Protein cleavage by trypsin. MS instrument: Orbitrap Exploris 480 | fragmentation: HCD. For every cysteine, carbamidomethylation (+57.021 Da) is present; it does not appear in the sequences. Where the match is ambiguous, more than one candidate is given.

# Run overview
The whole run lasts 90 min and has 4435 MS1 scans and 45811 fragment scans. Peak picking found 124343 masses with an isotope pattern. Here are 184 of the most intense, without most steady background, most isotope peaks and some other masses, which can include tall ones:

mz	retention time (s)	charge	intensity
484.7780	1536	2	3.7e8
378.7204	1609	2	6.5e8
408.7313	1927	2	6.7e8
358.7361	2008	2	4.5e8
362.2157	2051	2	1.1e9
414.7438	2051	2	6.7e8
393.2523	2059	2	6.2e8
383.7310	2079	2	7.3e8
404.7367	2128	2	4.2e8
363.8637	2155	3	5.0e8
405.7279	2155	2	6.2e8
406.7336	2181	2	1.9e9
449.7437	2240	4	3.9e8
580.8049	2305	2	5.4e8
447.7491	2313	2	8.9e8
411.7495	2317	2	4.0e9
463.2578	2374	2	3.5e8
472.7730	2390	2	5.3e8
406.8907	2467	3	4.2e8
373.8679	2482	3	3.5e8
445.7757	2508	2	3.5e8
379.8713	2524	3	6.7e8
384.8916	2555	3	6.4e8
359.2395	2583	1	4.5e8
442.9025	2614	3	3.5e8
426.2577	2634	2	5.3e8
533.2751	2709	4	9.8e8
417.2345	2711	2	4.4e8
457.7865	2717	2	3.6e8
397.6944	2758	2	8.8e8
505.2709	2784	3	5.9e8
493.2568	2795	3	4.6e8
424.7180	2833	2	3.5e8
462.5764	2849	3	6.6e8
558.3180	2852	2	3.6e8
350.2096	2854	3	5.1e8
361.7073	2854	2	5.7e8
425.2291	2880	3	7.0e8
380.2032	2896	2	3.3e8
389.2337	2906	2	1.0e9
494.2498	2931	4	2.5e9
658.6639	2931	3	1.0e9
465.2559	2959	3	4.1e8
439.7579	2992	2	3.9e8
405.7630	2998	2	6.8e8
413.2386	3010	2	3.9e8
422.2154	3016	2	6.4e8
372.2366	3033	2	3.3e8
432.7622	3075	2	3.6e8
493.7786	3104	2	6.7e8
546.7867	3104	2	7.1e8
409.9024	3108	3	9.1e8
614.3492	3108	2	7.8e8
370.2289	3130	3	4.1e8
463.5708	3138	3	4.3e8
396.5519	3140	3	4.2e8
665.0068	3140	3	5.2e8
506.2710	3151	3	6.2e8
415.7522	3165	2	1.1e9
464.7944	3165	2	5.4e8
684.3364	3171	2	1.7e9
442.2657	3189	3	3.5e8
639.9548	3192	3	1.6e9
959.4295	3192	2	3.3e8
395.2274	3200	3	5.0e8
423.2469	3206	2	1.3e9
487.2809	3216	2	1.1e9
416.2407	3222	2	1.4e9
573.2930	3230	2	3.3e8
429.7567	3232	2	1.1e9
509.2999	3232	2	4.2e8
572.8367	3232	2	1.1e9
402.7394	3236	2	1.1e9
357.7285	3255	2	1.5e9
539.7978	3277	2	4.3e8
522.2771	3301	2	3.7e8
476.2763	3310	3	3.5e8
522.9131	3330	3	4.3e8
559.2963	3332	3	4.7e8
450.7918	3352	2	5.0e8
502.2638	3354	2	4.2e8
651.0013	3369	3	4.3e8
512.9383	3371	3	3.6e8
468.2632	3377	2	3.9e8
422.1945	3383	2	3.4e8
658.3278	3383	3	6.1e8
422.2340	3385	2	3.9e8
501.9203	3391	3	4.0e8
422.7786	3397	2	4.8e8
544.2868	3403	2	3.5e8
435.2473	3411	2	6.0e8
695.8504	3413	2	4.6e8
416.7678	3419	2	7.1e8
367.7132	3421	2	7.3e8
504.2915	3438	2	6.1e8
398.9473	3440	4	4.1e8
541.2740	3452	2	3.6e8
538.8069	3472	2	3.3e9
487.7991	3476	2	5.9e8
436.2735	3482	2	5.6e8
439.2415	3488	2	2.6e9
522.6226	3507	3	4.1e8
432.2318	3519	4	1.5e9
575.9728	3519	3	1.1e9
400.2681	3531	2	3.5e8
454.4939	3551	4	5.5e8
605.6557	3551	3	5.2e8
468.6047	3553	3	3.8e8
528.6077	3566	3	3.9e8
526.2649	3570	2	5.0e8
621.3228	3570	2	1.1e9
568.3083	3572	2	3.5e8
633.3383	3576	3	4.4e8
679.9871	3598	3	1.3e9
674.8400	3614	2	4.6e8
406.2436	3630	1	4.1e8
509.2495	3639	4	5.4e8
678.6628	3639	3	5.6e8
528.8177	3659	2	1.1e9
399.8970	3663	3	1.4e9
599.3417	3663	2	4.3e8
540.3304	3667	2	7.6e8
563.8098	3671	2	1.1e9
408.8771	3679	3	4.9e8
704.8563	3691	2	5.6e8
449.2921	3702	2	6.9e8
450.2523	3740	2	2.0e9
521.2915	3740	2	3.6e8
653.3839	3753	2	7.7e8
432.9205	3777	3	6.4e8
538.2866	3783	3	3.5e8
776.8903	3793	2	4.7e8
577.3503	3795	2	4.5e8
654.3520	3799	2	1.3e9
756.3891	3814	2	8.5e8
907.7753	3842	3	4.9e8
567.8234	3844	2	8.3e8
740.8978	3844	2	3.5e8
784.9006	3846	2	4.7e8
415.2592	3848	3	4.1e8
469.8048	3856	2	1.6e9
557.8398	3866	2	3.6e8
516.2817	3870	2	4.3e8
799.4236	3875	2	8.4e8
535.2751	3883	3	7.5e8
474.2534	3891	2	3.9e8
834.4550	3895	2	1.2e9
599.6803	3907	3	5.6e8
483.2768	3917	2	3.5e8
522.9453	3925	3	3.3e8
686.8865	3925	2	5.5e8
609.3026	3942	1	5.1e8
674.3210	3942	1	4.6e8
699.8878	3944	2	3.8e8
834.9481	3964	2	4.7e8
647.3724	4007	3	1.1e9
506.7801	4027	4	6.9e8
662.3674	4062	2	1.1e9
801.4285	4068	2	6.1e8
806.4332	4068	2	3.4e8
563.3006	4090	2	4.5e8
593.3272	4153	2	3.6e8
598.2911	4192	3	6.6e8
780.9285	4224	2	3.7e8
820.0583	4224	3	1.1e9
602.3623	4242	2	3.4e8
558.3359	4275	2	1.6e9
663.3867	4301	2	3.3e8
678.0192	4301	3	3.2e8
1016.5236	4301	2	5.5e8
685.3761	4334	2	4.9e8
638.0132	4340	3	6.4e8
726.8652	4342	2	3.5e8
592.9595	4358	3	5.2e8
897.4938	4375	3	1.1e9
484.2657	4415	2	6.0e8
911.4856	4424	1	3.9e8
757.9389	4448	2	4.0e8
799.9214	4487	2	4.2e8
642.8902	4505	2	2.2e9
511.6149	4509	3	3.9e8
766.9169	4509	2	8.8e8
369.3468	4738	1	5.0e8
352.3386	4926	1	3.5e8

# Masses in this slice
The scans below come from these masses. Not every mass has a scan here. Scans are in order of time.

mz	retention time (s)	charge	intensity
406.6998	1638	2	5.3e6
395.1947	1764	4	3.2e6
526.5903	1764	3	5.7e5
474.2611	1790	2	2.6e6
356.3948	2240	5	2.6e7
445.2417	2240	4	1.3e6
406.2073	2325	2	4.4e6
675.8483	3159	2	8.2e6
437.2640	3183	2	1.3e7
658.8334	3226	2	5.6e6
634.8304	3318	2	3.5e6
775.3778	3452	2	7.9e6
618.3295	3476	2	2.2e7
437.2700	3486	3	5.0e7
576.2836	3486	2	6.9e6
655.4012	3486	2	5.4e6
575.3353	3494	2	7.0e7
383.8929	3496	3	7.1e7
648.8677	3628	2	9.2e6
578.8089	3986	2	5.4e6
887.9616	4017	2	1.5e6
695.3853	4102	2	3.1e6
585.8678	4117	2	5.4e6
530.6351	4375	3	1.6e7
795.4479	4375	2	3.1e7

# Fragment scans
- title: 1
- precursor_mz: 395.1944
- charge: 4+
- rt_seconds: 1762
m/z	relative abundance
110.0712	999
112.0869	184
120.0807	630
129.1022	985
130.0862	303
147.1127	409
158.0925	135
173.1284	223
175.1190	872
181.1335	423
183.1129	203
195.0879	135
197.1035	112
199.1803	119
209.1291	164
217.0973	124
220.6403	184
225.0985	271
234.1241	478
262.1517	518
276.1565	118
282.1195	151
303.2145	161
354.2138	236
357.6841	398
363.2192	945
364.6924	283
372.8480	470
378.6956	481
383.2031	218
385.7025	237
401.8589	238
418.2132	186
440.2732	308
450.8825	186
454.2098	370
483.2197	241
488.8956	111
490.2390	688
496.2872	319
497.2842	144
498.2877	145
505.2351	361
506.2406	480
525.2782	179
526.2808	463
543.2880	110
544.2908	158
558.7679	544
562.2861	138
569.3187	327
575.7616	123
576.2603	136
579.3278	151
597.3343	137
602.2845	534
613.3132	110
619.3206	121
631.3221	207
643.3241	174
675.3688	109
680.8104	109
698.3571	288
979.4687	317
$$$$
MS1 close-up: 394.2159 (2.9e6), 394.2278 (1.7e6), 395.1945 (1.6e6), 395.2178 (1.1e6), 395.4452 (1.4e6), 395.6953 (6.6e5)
Plausible peptides:
- LNFSHGSHEEHKR (very high)
Marked peaks: 175.1190: y1 | 303.2145: y2 | 440.2732: y3 | 220.6403: y3^2 | 569.3187: y4 | 698.3571: y5 | 418.2132: y6^2 | 979.4687: y8 | 490.2390: y8^2 | 558.7679: y9^2 | 372.8480: y9^3 | 602.2845: y10^2 | 401.8589: y10^3 | 450.8825: y11^3 | 488.8956: y12^3 | 158.0925: y1-NH3 | 276.1565: y4-H2O^2 | 282.1195: int. SHG | 110.0712: Imm-H | 112.0869: Imm-R-NH3 | 120.0807: Imm-F

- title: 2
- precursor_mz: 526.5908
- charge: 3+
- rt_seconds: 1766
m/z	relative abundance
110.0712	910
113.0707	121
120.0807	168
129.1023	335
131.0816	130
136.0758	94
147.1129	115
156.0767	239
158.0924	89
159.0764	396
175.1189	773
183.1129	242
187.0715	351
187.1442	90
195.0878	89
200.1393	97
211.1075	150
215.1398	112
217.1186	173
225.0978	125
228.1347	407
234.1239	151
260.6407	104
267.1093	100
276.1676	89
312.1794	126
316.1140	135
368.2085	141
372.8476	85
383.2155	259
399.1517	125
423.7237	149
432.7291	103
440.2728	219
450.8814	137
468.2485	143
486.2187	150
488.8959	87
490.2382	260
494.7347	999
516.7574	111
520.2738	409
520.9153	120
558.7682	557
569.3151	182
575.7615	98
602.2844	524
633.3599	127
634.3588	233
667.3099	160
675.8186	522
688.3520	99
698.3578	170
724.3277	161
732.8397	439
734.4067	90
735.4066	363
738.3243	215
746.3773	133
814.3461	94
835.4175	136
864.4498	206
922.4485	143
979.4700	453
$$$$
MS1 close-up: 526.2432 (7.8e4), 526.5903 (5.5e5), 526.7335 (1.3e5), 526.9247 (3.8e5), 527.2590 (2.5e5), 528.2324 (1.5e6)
Same neutral mass as scan 1, at another charge and at about the same time. The peaks in common include scan 1's y4, y5, y8, y8^2, y9^2, y10^2, y11^3 and y12^3.
Plausible peptides:
- LNFSHGSHEEHKR (very high)
Marked peaks: 175.1189: y1 | 440.2728: y3 | 569.3151: y4 | 698.3578: y5 | 835.4175: y6 | 922.4485: y7 | 979.4700: y8 | 490.2382: y8^2 | 558.7682: y9^2 | 602.2844: y10^2 | 675.8186: y11^2 | 450.8814: y11^3 | 732.8397: y12^2 | 488.8959: y12^3 | 228.1347: b2 | 158.0924: y1-NH3 | 667.3099: y11-NH3^2 | 724.3277: y12-NH3^2 | 211.1075: b2-NH3 | 200.1393: a2 | 520.9153: precursor-NH3^3 | 195.0878: int. HG | 225.0978: int. SH | 267.1093: int. HE | 110.0712: Imm-H | 120.0807: Imm-F

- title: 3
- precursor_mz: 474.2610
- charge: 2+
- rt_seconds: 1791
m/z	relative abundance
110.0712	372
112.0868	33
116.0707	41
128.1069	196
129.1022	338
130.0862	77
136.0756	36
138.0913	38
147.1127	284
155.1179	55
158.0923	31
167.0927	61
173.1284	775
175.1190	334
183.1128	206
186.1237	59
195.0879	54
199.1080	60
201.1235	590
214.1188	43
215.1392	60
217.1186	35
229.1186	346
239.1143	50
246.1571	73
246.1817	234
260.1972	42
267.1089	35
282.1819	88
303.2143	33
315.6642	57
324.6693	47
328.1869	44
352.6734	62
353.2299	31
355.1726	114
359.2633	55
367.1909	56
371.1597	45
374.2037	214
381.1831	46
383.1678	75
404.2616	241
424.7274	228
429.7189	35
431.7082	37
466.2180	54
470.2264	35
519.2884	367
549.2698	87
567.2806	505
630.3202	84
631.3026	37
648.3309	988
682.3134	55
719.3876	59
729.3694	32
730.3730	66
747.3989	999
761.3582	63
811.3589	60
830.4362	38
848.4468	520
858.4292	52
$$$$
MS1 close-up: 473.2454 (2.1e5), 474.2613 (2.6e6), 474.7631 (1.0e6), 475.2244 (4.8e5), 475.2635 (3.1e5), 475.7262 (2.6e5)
Plausible peptides:
- VTVEDTKR (very high)
Marked peaks: 175.1190: y1 | 303.2143: y2 | 404.2616: y3 | 519.2884: y4 | 648.3309: y5 | 324.6693: y5^2 | 747.3989: y6 | 374.2037: y6^2 | 848.4468: y7 | 424.7274: y7^2 | 201.1235: b2 | 158.0923: y1-NH3 | 630.3202: y5-H2O | 631.3026: y5-NH3 | 315.6642: y5-H2O^2 | 730.3730: y6-NH3 | 830.4362: y7-H2O | 183.1128: b2-H2O | 282.1819: b3-H2O | 173.1284: a2 | 229.1186: int. VE | 112.0868: Imm-R-NH3

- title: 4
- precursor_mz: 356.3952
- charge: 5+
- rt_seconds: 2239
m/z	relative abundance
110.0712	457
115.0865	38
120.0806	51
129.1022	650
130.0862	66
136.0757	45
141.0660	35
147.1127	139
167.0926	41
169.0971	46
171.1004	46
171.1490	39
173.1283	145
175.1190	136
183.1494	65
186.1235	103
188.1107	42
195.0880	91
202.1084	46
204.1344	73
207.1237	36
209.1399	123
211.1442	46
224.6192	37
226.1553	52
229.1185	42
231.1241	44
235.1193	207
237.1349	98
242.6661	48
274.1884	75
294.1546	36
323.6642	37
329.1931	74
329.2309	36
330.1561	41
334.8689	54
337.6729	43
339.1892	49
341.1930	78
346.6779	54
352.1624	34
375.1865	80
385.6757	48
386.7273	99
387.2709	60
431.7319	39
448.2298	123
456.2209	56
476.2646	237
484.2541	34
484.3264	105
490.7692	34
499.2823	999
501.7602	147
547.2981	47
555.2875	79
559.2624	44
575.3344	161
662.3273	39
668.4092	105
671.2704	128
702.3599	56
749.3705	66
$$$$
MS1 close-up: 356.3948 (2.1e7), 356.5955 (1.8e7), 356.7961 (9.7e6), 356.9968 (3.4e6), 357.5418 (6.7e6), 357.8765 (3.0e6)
Plausible peptides:
- FRPPVVTVMGHVDHGK selected as M+2 (high)
Marked peaks: 147.1127: y1 | 204.1344: y2 | 341.1930: y3 | 171.1004: y3^2 | 456.2209: y4 | 555.2875: y5 | 346.6779: y6^2 | 749.3705: y7 | 375.1865: y7^2 | 129.1022: y1-H2O | 130.0862: y1-NH3 | 186.1235: y2-H2O | 337.6729: y6-H2O^2 | 110.0712: Imm-H | 120.0806: Imm-F

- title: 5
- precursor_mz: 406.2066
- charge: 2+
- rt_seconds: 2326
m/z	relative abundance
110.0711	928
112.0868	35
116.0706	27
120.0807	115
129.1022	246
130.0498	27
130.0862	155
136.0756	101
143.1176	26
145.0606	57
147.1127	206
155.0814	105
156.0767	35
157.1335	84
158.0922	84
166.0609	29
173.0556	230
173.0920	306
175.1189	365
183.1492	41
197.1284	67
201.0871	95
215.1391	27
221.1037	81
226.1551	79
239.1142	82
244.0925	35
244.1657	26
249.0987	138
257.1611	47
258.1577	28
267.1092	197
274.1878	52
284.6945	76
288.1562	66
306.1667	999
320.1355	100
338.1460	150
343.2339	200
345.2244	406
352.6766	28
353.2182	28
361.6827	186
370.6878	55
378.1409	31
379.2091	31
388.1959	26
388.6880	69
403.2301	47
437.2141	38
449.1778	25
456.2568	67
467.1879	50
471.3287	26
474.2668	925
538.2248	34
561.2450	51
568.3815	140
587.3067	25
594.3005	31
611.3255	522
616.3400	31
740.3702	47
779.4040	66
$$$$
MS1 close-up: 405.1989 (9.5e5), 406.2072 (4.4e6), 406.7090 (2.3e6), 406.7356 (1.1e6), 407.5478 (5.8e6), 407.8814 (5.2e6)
Plausible peptides:
- AEHEAVR (very high)
Marked peaks: 175.1189: y1 | 274.1878: y2 | 345.2244: y3 | 474.2668: y4 | 611.3255: y5 | 306.1667: y5^2 | 740.3702: y6 | 370.6878: y6^2 | 201.0871: b2 | 338.1460: b3 | 467.1879: b4 | 538.2248: b5 | 158.0922: y1-NH3 | 257.1611: y2-NH3 | 456.2568: y4-H2O | 594.3005: y5-NH3 | 361.6827: y6-H2O^2 | 320.1355: b3-H2O | 449.1778: b4-H2O | 173.0920: a2 | 239.1142: int. EH-CO | 249.0987: int. EH-H2O | 267.1092: int. EH | 437.2141: int. HEAV | 110.0711: Imm-H | 112.0868: Imm-R-NH3

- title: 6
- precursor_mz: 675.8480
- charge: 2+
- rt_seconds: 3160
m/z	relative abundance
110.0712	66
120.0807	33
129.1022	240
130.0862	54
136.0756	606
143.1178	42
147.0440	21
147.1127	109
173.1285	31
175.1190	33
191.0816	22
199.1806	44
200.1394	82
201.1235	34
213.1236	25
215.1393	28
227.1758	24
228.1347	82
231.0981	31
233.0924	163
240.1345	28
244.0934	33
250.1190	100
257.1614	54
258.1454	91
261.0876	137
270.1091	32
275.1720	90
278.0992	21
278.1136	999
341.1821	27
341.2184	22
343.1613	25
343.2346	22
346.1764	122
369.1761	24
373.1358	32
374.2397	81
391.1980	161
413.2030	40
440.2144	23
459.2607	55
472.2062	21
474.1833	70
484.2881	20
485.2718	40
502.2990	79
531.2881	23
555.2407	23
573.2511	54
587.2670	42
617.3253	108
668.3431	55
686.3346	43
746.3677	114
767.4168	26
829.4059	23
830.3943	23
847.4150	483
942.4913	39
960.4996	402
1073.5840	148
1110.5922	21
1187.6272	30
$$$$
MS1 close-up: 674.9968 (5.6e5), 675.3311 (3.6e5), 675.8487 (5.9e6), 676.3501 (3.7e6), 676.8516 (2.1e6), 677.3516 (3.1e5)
Plausible peptides:
- YNILTEDQVQK (very high)
Marked peaks: 147.1127: y1 | 275.1720: y2 | 374.2397: y3 | 502.2990: y4 | 617.3253: y5 | 746.3677: y6 | 847.4150: y7 | 960.4996: y8 | 1073.5840: y9 | 1187.6272: y10 | 278.1136: b2 | 391.1980: b3 | 129.1022: y1-H2O | 130.0862: y1-NH3 | 257.1614: y2-H2O | 258.1454: y2-NH3 | 484.2881: y4-H2O | 485.2718: y4-NH3 | 829.4059: y7-H2O | 830.3943: y7-NH3 | 942.4913: y8-H2O | 261.0876: b2-NH3 | 250.1190: a2 | 199.1806: int. IL-CO | 200.1394: int. NI-CO | 215.1393: int. LT | 227.1758: int. IL | 228.1347: int. NI | 231.0981: int. TE | 244.0934: int. DQ | 341.2184: int. NIL | 343.1613: int. DQV | 373.1358: int. EDQ | 472.2062: int. EDQV | 474.1833: int. TEDQ | 136.0756: Imm-Y

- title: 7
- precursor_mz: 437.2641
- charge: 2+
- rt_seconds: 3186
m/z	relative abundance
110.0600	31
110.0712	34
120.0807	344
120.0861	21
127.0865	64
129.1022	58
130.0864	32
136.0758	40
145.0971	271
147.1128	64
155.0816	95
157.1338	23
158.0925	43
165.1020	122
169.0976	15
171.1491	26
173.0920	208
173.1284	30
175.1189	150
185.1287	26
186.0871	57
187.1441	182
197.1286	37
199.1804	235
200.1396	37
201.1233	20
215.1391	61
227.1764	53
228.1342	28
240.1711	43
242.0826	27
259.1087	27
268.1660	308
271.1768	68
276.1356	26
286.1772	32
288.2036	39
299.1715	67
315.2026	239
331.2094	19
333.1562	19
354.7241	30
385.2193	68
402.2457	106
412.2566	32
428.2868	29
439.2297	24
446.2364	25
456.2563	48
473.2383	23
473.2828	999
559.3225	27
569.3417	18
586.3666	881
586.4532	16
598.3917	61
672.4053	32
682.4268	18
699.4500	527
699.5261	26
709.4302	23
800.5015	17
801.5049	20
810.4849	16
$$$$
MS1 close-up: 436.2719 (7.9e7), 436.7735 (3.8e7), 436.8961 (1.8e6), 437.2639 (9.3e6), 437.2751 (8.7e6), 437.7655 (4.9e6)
Plausible peptides:
- FQGIIPAK (high)
Marked peaks: 147.1128: y1 | 315.2026: y3 | 428.2868: y4 | 598.3917: y6 | 276.1356: b2 | 333.1562: b3 | 446.2364: b4 | 559.3225: b5 | 129.1022: y1-H2O | 130.0864: y1-NH3 | 200.1396: y2-H2O | 201.1233: y2-NH3 | 709.4302: y7-NH3 | 259.1087: b2-NH3 | 120.0807: Imm-F
Likely also present: ATLIANIR, 2+, precursor 436.27. Ions: 173.0920: b2 | 175.1189: y1 | 286.1772: b3 | 288.2036: y2 | 402.2457: y3 | 473.2828: y4 | 586.3666: y5 | 699.4500: y6 | 800.5015: y7

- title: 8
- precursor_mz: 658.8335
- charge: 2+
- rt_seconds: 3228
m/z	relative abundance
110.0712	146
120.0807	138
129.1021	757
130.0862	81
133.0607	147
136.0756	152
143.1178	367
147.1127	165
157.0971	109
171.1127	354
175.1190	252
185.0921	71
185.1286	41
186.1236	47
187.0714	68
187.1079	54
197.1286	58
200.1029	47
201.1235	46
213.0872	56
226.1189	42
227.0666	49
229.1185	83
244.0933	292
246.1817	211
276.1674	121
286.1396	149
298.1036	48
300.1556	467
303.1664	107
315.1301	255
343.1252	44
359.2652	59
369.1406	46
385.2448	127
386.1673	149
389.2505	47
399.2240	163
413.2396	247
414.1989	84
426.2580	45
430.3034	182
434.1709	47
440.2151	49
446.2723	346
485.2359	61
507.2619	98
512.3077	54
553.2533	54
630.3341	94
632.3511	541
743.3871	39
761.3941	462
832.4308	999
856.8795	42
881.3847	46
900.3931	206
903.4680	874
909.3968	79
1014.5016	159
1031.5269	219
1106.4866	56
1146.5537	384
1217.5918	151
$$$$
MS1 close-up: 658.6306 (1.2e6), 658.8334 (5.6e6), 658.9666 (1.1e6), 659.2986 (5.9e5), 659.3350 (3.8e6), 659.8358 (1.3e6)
Plausible peptides:
- VADQAAEWGITR (very high)
Marked peaks: 175.1190: y1 | 276.1674: y2 | 389.2505: y3 | 446.2723: y4 | 632.3511: y5 | 761.3941: y6 | 832.4308: y7 | 903.4680: y8 | 1031.5269: y9 | 1146.5537: y10 | 1217.5918: y11 | 171.1127: b2 | 286.1396: b3 | 414.1989: b4 | 485.2359: b5 | 743.3871: y6-H2O | 1014.5016: y9-NH3 | 507.2619: y9-H2O^2 | 143.1178: a2 | 187.0714: int. AD | 200.1029: int. QA | 244.0933: int. DQ | 315.1301: int. ADQ | 386.1673: int. ADQA

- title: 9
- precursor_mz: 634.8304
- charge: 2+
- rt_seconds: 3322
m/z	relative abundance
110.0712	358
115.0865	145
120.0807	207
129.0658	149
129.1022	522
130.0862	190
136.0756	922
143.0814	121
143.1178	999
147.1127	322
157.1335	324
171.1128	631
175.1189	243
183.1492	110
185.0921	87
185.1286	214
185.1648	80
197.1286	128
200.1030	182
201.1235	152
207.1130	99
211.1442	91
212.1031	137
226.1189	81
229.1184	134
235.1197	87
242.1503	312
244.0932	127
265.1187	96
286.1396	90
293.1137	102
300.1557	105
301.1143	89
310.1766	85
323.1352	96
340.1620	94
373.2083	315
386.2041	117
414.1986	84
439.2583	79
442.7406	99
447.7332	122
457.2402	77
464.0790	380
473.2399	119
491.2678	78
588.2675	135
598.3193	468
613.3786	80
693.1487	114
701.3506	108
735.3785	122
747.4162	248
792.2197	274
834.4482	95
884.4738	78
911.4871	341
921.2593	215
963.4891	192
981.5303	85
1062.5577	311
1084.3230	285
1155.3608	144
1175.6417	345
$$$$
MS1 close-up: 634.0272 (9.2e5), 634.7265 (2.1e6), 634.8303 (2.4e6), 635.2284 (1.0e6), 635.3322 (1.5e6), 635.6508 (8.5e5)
Plausible peptides:
- QTQPLIDYYK (very high)
Marked peaks: 147.1127: y1 | 310.1766: y2 | 473.2399: y3 | 588.2675: y4 | 701.3506: y5 | 911.4871: y7 | 129.1022: y1-H2O | 130.0862: y1-NH3 | 447.7332: y7-NH3^2 | 212.1031: b2-H2O | 340.1620: b3-H2O | 136.0756: Imm-Y

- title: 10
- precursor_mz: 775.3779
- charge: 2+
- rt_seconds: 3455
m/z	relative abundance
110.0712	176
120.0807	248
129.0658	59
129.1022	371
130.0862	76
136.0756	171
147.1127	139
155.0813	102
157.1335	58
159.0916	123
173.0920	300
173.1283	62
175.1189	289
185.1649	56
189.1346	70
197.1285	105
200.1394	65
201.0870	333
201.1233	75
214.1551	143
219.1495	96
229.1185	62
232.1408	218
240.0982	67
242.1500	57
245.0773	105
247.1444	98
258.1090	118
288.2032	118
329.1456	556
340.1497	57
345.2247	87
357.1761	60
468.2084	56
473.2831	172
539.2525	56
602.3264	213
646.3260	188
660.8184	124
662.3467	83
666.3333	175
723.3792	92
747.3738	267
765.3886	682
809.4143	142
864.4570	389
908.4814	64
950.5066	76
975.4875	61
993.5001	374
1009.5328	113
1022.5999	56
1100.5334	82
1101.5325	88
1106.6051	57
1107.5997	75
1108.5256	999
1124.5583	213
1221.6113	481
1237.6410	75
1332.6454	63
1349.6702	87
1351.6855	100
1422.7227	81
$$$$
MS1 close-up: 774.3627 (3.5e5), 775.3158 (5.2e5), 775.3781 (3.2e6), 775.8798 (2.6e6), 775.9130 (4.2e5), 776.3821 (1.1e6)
Plausible peptides: not identified

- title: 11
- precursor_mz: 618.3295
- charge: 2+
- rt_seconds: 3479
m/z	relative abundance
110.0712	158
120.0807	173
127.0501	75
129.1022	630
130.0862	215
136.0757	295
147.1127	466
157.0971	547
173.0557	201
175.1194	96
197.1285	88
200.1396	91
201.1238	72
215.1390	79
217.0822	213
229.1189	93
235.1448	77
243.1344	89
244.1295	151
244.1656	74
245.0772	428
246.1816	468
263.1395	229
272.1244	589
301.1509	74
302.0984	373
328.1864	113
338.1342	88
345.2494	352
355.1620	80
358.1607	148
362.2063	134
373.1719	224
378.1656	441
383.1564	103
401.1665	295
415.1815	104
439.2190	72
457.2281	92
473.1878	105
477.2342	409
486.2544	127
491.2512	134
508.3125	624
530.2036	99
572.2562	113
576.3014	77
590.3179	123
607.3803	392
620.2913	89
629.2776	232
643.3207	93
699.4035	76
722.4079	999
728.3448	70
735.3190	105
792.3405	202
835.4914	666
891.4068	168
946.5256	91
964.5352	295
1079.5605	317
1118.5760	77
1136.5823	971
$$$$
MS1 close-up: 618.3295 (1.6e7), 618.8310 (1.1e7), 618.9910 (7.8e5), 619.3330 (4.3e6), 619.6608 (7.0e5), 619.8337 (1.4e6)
Plausible peptides:
- VGDEIDVYVVK (very high)
Marked peaks: 147.1127: y1 | 246.1816: y2 | 345.2494: y3 | 508.3125: y4 | 607.3803: y5 | 722.4079: y6 | 835.4914: y7 | 964.5352: y8 | 1079.5605: y9 | 1136.5823: y10 | 157.0971: b2 | 272.1244: b3 | 401.1665: b4 | 629.2776: b6 | 728.3448: b7 | 891.4068: b8 | 130.0862: y1-NH3 | 946.5256: y8-H2O | 1118.5760: y10-H2O | 383.1564: b4-H2O | 129.1022: a2 | 244.1295: a3 | 373.1719: a4 | 173.0557: int. GD | 201.1238: int. ID-CO | 215.1390: int. EI-CO | 217.0822: int. DE-CO | 229.1189: int. ID | 235.1448: int. VY-CO | 243.1344: int. EI | 245.0772: int. DE | 263.1395: int. VY | 302.0984: int. GDE | 328.1864: int. IDV | 358.1607: int. DEI | 362.2063: int. VYV | 378.1656: int. DVY | 415.1815: int. GDEI | 457.2281: int. EIDV | 473.1878: int. DEID | 477.2342: int. DVYV | 491.2512: int. IDVY | 136.0757: Imm-Y

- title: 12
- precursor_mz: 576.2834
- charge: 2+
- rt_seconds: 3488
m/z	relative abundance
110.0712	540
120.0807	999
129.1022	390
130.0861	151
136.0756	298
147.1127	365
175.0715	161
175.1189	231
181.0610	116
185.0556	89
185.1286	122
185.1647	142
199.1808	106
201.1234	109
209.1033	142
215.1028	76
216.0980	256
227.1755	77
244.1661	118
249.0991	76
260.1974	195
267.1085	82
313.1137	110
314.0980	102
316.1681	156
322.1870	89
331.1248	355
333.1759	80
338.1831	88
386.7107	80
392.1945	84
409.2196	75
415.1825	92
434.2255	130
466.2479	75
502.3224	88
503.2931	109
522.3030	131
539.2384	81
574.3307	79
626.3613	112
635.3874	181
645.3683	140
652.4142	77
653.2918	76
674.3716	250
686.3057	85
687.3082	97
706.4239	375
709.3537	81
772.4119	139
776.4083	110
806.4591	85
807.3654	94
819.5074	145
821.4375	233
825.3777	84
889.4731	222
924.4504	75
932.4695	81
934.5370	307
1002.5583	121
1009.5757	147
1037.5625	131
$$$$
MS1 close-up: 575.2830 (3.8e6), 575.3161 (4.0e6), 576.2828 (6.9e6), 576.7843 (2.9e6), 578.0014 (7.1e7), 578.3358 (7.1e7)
Plausible peptides:
- DSQFGDLEIK (very high)
Marked peaks: 147.1127: y1 | 260.1974: y2 | 502.3224: y4 | 674.3716: y6 | 821.4375: y7 | 331.1248: b3 | 129.1022: y1-H2O | 130.0861: y1-NH3 | 932.4695: y8-NH3 | 466.2479: y8-H2O^2 | 185.0556: b2-H2O | 313.1137: b3-H2O | 314.0980: b3-NH3 | 175.0715: a2 | 415.1825: int. GDLE | 120.0807: Imm-F

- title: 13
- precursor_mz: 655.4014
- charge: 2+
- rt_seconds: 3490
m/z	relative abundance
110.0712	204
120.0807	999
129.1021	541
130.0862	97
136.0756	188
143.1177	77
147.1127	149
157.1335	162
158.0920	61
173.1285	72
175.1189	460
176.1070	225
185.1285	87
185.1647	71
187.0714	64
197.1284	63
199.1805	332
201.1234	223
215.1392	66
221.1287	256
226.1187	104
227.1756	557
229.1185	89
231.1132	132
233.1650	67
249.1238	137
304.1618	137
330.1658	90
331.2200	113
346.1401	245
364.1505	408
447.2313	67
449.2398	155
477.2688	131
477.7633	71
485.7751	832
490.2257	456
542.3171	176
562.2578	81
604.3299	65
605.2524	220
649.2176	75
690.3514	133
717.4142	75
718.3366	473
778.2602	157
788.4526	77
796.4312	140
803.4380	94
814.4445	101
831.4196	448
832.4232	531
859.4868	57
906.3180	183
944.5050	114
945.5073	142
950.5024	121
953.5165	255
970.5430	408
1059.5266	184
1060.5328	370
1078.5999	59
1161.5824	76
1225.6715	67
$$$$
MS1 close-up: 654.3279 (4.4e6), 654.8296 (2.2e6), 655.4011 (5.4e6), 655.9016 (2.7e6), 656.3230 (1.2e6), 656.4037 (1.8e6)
Plausible peptides:
- LLIPQLTAERR (high)
Marked peaks: 175.1189: y1 | 331.2200: y2 | 970.5430: y8 | 485.7751: y8^2 | 542.3171: y9^2 | 227.1756: b2 | 158.0920: y1-NH3 | 953.5165: y8-NH3 | 199.1805: a2

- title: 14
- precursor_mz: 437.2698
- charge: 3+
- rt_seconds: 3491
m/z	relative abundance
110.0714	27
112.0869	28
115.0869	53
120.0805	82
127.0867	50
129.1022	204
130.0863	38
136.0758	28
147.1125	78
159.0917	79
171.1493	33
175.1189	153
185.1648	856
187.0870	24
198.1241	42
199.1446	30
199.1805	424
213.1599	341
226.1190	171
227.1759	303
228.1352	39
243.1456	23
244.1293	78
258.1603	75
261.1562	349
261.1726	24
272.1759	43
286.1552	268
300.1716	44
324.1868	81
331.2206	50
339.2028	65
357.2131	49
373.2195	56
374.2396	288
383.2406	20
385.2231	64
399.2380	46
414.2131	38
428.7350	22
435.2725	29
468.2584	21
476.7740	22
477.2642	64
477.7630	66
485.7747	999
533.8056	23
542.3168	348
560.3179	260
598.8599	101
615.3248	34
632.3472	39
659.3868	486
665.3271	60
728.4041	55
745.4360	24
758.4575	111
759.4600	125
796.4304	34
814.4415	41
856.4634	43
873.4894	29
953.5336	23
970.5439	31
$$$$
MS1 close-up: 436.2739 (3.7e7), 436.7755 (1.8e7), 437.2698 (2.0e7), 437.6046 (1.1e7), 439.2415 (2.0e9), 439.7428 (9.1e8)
The same neutral mass as scan 13, at another charge and at about the same time. Recurring here: scan 13's b2, y1, y2, y8, y8^2 and y9^2.
Plausible peptides:
- LLIPQLTAERR (very high)
Marked peaks: 175.1189: y1 | 331.2206: y2 | 632.3472: y5 | 745.4360: y6 | 373.2195: y6^2 | 873.4894: y7 | 970.5439: y8 | 485.7747: y8^2 | 324.1868: y8^3 | 542.3168: y9^2 | 598.8599: y10^2 | 227.1759: b2 | 615.3248: y5-NH3 | 728.4041: y6-NH3 | 856.4634: y7-NH3 | 428.7350: y7-NH3^2 | 476.7740: y8-H2O^2 | 477.2642: y8-NH3^2 | 533.8056: y9-NH3^2 | 199.1805: a2 | 339.2028: int. IPQ | 112.0869: Imm-R-NH3 | 477.7630: y8-NH3^2 iso1

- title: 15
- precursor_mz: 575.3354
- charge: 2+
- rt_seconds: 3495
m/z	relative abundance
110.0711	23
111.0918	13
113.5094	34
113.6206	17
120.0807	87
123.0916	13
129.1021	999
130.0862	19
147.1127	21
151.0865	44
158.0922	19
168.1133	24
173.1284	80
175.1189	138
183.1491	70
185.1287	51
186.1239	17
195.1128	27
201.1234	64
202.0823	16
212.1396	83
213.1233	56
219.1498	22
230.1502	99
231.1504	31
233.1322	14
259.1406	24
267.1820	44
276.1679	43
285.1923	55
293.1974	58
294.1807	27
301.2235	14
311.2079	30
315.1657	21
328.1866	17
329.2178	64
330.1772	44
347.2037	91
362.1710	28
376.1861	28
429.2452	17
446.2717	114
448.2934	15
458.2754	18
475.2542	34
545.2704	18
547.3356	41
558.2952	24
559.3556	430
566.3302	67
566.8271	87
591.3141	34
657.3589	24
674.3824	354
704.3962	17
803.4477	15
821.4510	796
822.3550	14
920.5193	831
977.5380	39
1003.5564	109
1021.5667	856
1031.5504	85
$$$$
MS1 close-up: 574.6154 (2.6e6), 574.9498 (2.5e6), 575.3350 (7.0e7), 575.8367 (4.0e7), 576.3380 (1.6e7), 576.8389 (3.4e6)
Plausible peptides:
- KTVFDLVATR (very high)
Marked peaks: 175.1189: y1 | 276.1679: y2 | 347.2037: y3 | 446.2717: y4 | 559.3556: y5 | 674.3824: y6 | 821.4510: y7 | 920.5193: y8 | 1021.5667: y9 | 230.1502: b2 | 329.2178: b3 | 591.3141: b5 | 704.3962: b6 | 158.0922: y1-NH3 | 259.1406: y2-NH3 | 330.1772: y3-NH3 | 429.2452: y4-NH3 | 657.3589: y6-NH3 | 803.4477: y7-H2O | 1003.5564: y9-H2O | 212.1396: b2-H2O | 213.1233: b2-NH3 | 311.2079: b3-H2O | 458.2754: b4-H2O | 301.2235: a3 | 566.3302: precursor-H2O^2 | 566.8271: precursor-NH3^2 | 173.1284: int. TV-CO | 201.1234: int. TV | 328.1866: int. DLV | 362.1710: int. VFD | 376.1861: int. FDL | 475.2542: int. VFDL | 120.0807: Imm-F

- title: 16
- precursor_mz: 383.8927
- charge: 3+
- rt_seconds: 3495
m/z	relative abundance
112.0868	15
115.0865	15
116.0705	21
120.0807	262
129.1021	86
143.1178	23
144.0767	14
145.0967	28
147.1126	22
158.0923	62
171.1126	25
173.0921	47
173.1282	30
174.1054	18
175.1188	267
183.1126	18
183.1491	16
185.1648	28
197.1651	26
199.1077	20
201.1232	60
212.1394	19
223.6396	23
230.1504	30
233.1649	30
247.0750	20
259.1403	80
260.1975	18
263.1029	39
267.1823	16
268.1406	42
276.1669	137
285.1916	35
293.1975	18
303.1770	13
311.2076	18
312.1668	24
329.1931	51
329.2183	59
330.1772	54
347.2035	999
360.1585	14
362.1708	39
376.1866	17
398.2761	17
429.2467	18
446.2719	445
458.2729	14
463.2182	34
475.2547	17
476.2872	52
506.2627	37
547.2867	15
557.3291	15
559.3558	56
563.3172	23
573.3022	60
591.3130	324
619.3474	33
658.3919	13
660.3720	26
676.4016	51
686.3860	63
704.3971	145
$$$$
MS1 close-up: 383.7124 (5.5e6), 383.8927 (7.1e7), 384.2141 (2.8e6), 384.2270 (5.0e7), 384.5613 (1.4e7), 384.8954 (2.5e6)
The same neutral mass as scan 15, in a different charge state and at about the same time. The peaks in common include that scan's b3, b5, b6, y1, y2, y3, y4 and y5.
Plausible peptides:
- KTVFDLVATR (very high)
Marked peaks: 175.1188: y1 | 276.1669: y2 | 347.2035: y3 | 174.1054: y3^2 | 446.2719: y4 | 223.6396: y4^2 | 559.3558: y5 | 230.1504: b2 | 329.2183: b3 | 476.2872: b4 | 591.3130: b5 | 704.3971: b6 | 158.0923: y1-NH3 | 259.1403: y2-NH3 | 329.1931: y3-H2O | 330.1772: y3-NH3 | 429.2467: y4-NH3 | 212.1394: b2-H2O | 311.2076: b3-H2O | 458.2729: b4-H2O | 573.3022: b5-H2O | 686.3860: b6-H2O | 563.3172: a5 | 676.4016: a6 | 143.1178: int. VA-CO | 145.0967: int. AT-CO | 171.1126: int. VA | 173.0921: int. AT | 173.1282: int. TV-CO | 183.1126: int. TV-H2O | 201.1232: int. TV | 263.1029: int. FD | 362.1708: int. VFD | 376.1866: int. FDL | 463.2182: int. TVFD | 475.2547: int. VFDL | 112.0868: Imm-R-NH3 | 120.0807: Imm-F

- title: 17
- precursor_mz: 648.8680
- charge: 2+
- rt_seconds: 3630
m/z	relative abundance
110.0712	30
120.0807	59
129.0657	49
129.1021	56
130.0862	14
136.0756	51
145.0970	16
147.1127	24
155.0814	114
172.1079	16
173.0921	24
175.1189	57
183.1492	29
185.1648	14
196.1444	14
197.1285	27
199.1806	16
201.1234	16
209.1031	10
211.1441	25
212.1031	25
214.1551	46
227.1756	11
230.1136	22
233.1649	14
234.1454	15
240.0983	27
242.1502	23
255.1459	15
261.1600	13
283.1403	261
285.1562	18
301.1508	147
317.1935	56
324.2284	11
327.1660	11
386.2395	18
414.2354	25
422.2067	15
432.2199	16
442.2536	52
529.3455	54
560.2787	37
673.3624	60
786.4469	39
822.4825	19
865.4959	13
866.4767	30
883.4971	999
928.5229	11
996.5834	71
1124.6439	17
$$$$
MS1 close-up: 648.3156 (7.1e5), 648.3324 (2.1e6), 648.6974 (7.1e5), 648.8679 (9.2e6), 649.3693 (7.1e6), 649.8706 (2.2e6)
Plausible peptides:
- ATQIPLLQDAAR (very high)
Marked peaks: 175.1189: y1 | 317.1935: y3 | 432.2199: y4 | 560.2787: y5 | 673.3624: y6 | 786.4469: y7 | 883.4971: y8 | 442.2536: y8^2 | 996.5834: y9 | 1124.6439: y10 | 173.0921: b2 | 301.1508: b3 | 414.2354: b4 | 865.4959: y8-H2O | 866.4767: y8-NH3 | 155.0814: b2-H2O | 283.1403: b3-H2O | 145.0970: a2 | 386.2395: a4 | 183.1492: int. IP-CO | 199.1806: int. LL-CO | 211.1441: int. IP | 212.1031: int. TQ-H2O | 214.1551: int. QI-CO | 227.1756: int. LL | 230.1136: int. TQ | 242.1502: int. QI | 324.2284: int. IPL

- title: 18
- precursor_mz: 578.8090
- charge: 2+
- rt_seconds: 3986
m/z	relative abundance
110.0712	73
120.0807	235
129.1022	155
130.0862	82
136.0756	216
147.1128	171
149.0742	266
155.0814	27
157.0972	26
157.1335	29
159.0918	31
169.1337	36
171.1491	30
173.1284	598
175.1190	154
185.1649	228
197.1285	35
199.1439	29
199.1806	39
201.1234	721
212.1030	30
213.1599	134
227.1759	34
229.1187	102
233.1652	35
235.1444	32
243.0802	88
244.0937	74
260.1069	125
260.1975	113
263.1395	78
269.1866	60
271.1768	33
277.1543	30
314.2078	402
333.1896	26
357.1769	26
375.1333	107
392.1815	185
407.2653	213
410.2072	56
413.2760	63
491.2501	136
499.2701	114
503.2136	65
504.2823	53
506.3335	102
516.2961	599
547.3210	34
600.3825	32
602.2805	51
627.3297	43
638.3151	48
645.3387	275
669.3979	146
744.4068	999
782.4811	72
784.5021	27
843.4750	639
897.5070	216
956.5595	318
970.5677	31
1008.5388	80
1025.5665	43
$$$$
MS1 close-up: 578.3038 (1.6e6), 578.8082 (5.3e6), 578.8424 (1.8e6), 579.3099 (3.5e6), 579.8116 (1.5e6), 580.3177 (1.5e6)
Plausible peptides:
- MQDIYVFLK (very high)
Marked peaks: 147.1128: y1 | 260.1975: y2 | 407.2653: y3 | 506.3335: y4 | 669.3979: y5 | 782.4811: y6 | 897.5070: y7 | 1025.5665: y8 | 260.1069: b2 | 375.1333: b3 | 129.1022: y1-H2O | 130.0862: y1-NH3 | 1008.5388: y8-NH3 | 504.2823: y8-H2O^2 | 243.0802: b2-NH3 | 357.1769: int. QDI | 392.1815: int. DIY | 410.2072: int. YVF | 491.2501: int. DIYV | 120.0807: Imm-F | 136.0756: Imm-Y
Likely also present: SLLVVEPMLR, 2+, precursor 578.84. Ions: 175.1190: y1 | 201.1234: b2 | 314.2078: b3 | 413.2760: b4 | 516.2961: y4 | 645.3387: y5 | 744.4068: y6 | 843.4750: y7 | 956.5595: y8

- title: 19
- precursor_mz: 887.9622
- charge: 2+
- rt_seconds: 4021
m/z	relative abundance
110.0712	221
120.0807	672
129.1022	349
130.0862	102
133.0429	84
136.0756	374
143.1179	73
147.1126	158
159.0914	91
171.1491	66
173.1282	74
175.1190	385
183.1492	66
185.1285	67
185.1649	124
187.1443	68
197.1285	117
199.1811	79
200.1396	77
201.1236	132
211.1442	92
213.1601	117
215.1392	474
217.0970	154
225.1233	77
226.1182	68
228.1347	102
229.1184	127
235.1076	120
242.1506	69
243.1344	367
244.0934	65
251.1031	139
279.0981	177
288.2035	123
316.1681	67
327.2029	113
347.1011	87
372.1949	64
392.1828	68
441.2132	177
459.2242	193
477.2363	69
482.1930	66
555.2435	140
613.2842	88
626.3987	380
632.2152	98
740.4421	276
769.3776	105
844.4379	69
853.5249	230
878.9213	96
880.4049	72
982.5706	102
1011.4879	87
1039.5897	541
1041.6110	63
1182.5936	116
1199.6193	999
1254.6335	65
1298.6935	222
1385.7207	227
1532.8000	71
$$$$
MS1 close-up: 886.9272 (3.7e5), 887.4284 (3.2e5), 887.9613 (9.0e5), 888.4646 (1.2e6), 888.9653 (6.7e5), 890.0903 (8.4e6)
Plausible peptides:
- EIFSVCGEINPQIIR (very high)
Marked peaks: 175.1190: y1 | 288.2035: y2 | 626.3987: y5 | 740.4421: y6 | 853.5249: y7 | 982.5706: y8 | 1039.5897: y9 | 1199.6193: y10 | 1298.6935: y11 | 1385.7207: y12 | 1532.8000: y13 | 243.1344: b2 | 477.2363: b4 | 1182.5936: y10-NH3 | 225.1233: b2-H2O | 372.1949: b3-H2O | 459.2242: b4-H2O | 215.1392: a2 | 200.1396: int. IN-CO | 217.0970: int. FS-H2O | 226.1182: int. PQ | 228.1347: int. IN | 235.1076: int. FS | 242.1506: int. QI | 347.1011: int. CGE | 120.0807: Imm-F | 133.0429: Imm-C(cam)

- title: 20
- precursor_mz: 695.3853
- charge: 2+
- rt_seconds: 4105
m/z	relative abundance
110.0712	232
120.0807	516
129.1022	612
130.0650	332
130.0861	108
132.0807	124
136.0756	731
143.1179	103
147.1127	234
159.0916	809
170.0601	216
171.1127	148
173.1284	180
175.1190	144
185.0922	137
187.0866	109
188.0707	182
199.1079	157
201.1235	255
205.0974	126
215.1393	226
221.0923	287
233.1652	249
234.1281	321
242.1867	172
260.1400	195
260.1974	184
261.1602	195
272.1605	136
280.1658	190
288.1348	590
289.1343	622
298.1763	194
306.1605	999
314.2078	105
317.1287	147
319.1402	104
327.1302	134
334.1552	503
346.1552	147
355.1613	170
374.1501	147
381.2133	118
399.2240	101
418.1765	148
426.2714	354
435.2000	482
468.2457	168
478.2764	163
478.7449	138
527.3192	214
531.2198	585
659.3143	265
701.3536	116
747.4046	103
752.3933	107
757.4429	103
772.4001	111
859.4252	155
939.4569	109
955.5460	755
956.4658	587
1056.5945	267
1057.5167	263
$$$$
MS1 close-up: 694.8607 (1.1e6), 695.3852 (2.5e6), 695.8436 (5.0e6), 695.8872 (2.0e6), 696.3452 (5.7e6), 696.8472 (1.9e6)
Plausible peptides:
- YGITPEQLIDLK (high)
Marked peaks: 147.1127: y1 | 260.1974: y2 | 955.5460: y8 | 478.2764: y8^2 | 1056.5945: y9 | 221.0923: b2 | 129.1022: y1-H2O | 130.0861: y1-NH3 | 242.1867: y2-H2O | 136.0756: Imm-Y

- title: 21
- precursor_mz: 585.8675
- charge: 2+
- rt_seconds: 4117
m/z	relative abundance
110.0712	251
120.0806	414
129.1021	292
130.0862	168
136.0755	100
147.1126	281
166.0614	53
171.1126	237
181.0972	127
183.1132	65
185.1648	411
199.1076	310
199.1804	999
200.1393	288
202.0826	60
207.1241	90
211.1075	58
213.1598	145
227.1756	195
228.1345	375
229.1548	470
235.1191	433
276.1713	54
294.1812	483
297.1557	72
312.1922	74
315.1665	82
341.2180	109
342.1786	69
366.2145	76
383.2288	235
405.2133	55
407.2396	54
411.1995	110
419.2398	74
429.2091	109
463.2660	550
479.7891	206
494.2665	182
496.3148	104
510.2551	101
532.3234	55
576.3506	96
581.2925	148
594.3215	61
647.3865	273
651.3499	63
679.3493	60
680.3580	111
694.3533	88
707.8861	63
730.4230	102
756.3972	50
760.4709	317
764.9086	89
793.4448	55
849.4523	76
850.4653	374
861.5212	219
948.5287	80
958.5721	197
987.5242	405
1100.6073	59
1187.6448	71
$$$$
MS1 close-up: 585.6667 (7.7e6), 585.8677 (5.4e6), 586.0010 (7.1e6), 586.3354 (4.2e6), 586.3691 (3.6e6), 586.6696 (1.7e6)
Plausible peptides:
- IVPTIAIPHPL (very high)
Marked peaks: 229.1548: y2 | 366.2145: y3 | 463.2660: y4 | 576.3506: y5 | 647.3865: y6 | 760.4709: y7 | 861.5212: y8 | 958.5721: y9 | 479.7891: y9^2 | 213.1598: b2 | 185.1648: a2 | 294.1812: int. PTI-H2O | 312.1922: int. PTI | 383.2288: int. PTIA | 419.2398: int. AIPH | 496.3148: int. PTIAI | 110.0712: Imm-H

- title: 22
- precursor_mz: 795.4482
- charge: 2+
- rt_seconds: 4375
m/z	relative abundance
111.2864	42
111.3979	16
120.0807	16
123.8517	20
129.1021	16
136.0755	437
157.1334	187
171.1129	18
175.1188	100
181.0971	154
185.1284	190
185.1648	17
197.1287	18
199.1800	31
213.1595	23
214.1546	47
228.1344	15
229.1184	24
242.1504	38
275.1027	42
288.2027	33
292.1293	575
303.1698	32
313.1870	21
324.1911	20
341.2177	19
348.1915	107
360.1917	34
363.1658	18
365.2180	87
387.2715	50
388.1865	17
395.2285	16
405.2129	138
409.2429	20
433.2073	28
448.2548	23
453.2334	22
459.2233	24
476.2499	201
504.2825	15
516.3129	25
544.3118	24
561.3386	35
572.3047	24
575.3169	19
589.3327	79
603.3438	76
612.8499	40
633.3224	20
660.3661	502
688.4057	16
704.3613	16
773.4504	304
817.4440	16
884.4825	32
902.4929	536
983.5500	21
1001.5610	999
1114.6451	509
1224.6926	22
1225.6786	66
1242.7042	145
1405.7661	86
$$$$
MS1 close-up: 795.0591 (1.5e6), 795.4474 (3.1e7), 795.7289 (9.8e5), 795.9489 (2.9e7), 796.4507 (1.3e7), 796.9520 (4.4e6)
Plausible peptides:
- AIYQIVEIGSEVLR (very high)
Marked peaks: 175.1188: y1 | 288.2027: y2 | 387.2715: y3 | 516.3129: y4 | 603.3438: y5 | 660.3661: y6 | 773.4504: y7 | 902.4929: y8 | 1001.5610: y9 | 1114.6451: y10 | 1242.7042: y11 | 1405.7661: y12 | 185.1284: b2 | 348.1915: b3 | 476.2499: b4 | 589.3327: b5 | 688.4057: b6 | 817.4440: b7 | 884.4825: y8-H2O | 983.5500: y9-H2O | 1224.6926: y11-H2O | 1225.6786: y11-NH3 | 612.8499: y11-H2O^2 | 459.2233: b4-NH3 | 572.3047: b5-NH3 | 157.1334: a2 | 448.2548: a4 | 561.3386: a5 | 171.1129: int. IG | 185.1648: int. IV-CO | 213.1595: int. IV | 214.1546: int. QI-CO | 229.1184: int. VE | 242.1504: int. QI | 292.1293: int. YQ | 341.2177: int. QIV | 405.2129: int. IYQ | 504.2825: int. YQIV | 136.0755: Imm-Y

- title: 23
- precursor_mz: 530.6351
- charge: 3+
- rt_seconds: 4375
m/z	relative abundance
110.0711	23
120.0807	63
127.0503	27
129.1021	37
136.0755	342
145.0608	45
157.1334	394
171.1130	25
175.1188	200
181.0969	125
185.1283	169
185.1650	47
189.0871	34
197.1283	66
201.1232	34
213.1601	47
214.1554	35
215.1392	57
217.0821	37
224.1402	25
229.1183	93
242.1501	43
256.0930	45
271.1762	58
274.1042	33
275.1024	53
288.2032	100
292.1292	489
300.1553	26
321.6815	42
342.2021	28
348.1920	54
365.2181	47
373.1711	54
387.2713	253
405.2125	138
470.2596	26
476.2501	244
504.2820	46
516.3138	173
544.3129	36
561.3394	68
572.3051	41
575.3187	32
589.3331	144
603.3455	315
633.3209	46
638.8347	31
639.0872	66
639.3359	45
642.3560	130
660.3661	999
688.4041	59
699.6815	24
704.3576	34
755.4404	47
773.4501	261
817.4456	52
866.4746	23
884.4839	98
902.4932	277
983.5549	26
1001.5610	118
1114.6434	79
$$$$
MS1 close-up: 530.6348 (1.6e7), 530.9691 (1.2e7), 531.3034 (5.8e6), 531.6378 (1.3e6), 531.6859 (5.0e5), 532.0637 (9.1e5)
Same neutral mass as scan 22, in a different charge state and at about the same time. The peaks in common include that scan's y3, y4, y5, y6, y7, y8, y9 and y10.
Plausible peptides:
- AIYQIVEIGSEVLR (very high)
Marked peaks: 175.1188: y1 | 288.2032: y2 | 387.2713: y3 | 516.3138: y4 | 603.3455: y5 | 660.3661: y6 | 773.4501: y7 | 902.4932: y8 | 1001.5610: y9 | 1114.6434: y10 | 185.1283: b2 | 348.1920: b3 | 476.2501: b4 | 589.3331: b5 | 688.4041: b6 | 817.4456: b7 | 271.1762: y2-NH3 | 642.3560: y6-H2O | 321.6815: y6-H2O^2 | 755.4404: y7-H2O | 884.4839: y8-H2O | 983.5549: y9-H2O | 572.3051: b5-NH3 | 157.1334: a2 | 561.3394: a5 | 127.0503: int. GS-H2O | 145.0608: int. GS | 171.1130: int. IG | 185.1650: int. IV-CO | 189.0871: int. SE-CO | 201.1232: int. VE-CO | 213.1601: int. IV | 214.1554: int. QI-CO | 217.0821: int. SE | 229.1183: int. VE | 242.1501: int. QI | 256.0930: int. GSE-H2O | 274.1042: int. GSE | 292.1292: int. YQ | 300.1553: int. EIG | 342.2021: int. IVE | 373.1711: int. GSEV | 405.2125: int. IYQ | 470.2596: int. QIVE | 504.2820: int. YQIV | 136.0755: Imm-Y

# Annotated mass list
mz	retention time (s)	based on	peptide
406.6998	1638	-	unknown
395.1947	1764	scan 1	LNFSHGSHEEHKR
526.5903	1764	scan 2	LNFSHGSHEEHKR
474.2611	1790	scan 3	VTVEDTKR
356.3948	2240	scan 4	FRPPVVTVMGHVDHGK selected as M+2
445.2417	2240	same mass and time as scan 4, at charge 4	FRPPVVTVMGHVDHGK selected as M+2
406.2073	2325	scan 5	AEHEAVR
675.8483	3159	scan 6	YNILTEDQVQK
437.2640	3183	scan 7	FQGIIPAK
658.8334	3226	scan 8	VADQAAEWGITR
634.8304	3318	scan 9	QTQPLIDYYK
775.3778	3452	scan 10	unknown
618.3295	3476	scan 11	VGDEIDVYVVK
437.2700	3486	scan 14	LLIPQLTAERR
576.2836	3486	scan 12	DSQFGDLEIK
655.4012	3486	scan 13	LLIPQLTAERR
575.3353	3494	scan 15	KTVFDLVATR
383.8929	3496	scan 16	KTVFDLVATR
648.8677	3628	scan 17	ATQIPLLQDAAR
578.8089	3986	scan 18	MQDIYVFLK
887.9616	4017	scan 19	EIFSVCGEINPQIIR
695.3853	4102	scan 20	YGITPEQLIDLK
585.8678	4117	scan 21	IVPTIAIPHPL
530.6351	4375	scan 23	AIYQIVEIGSEVLR
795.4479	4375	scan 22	AIYQIVEIGSEVLR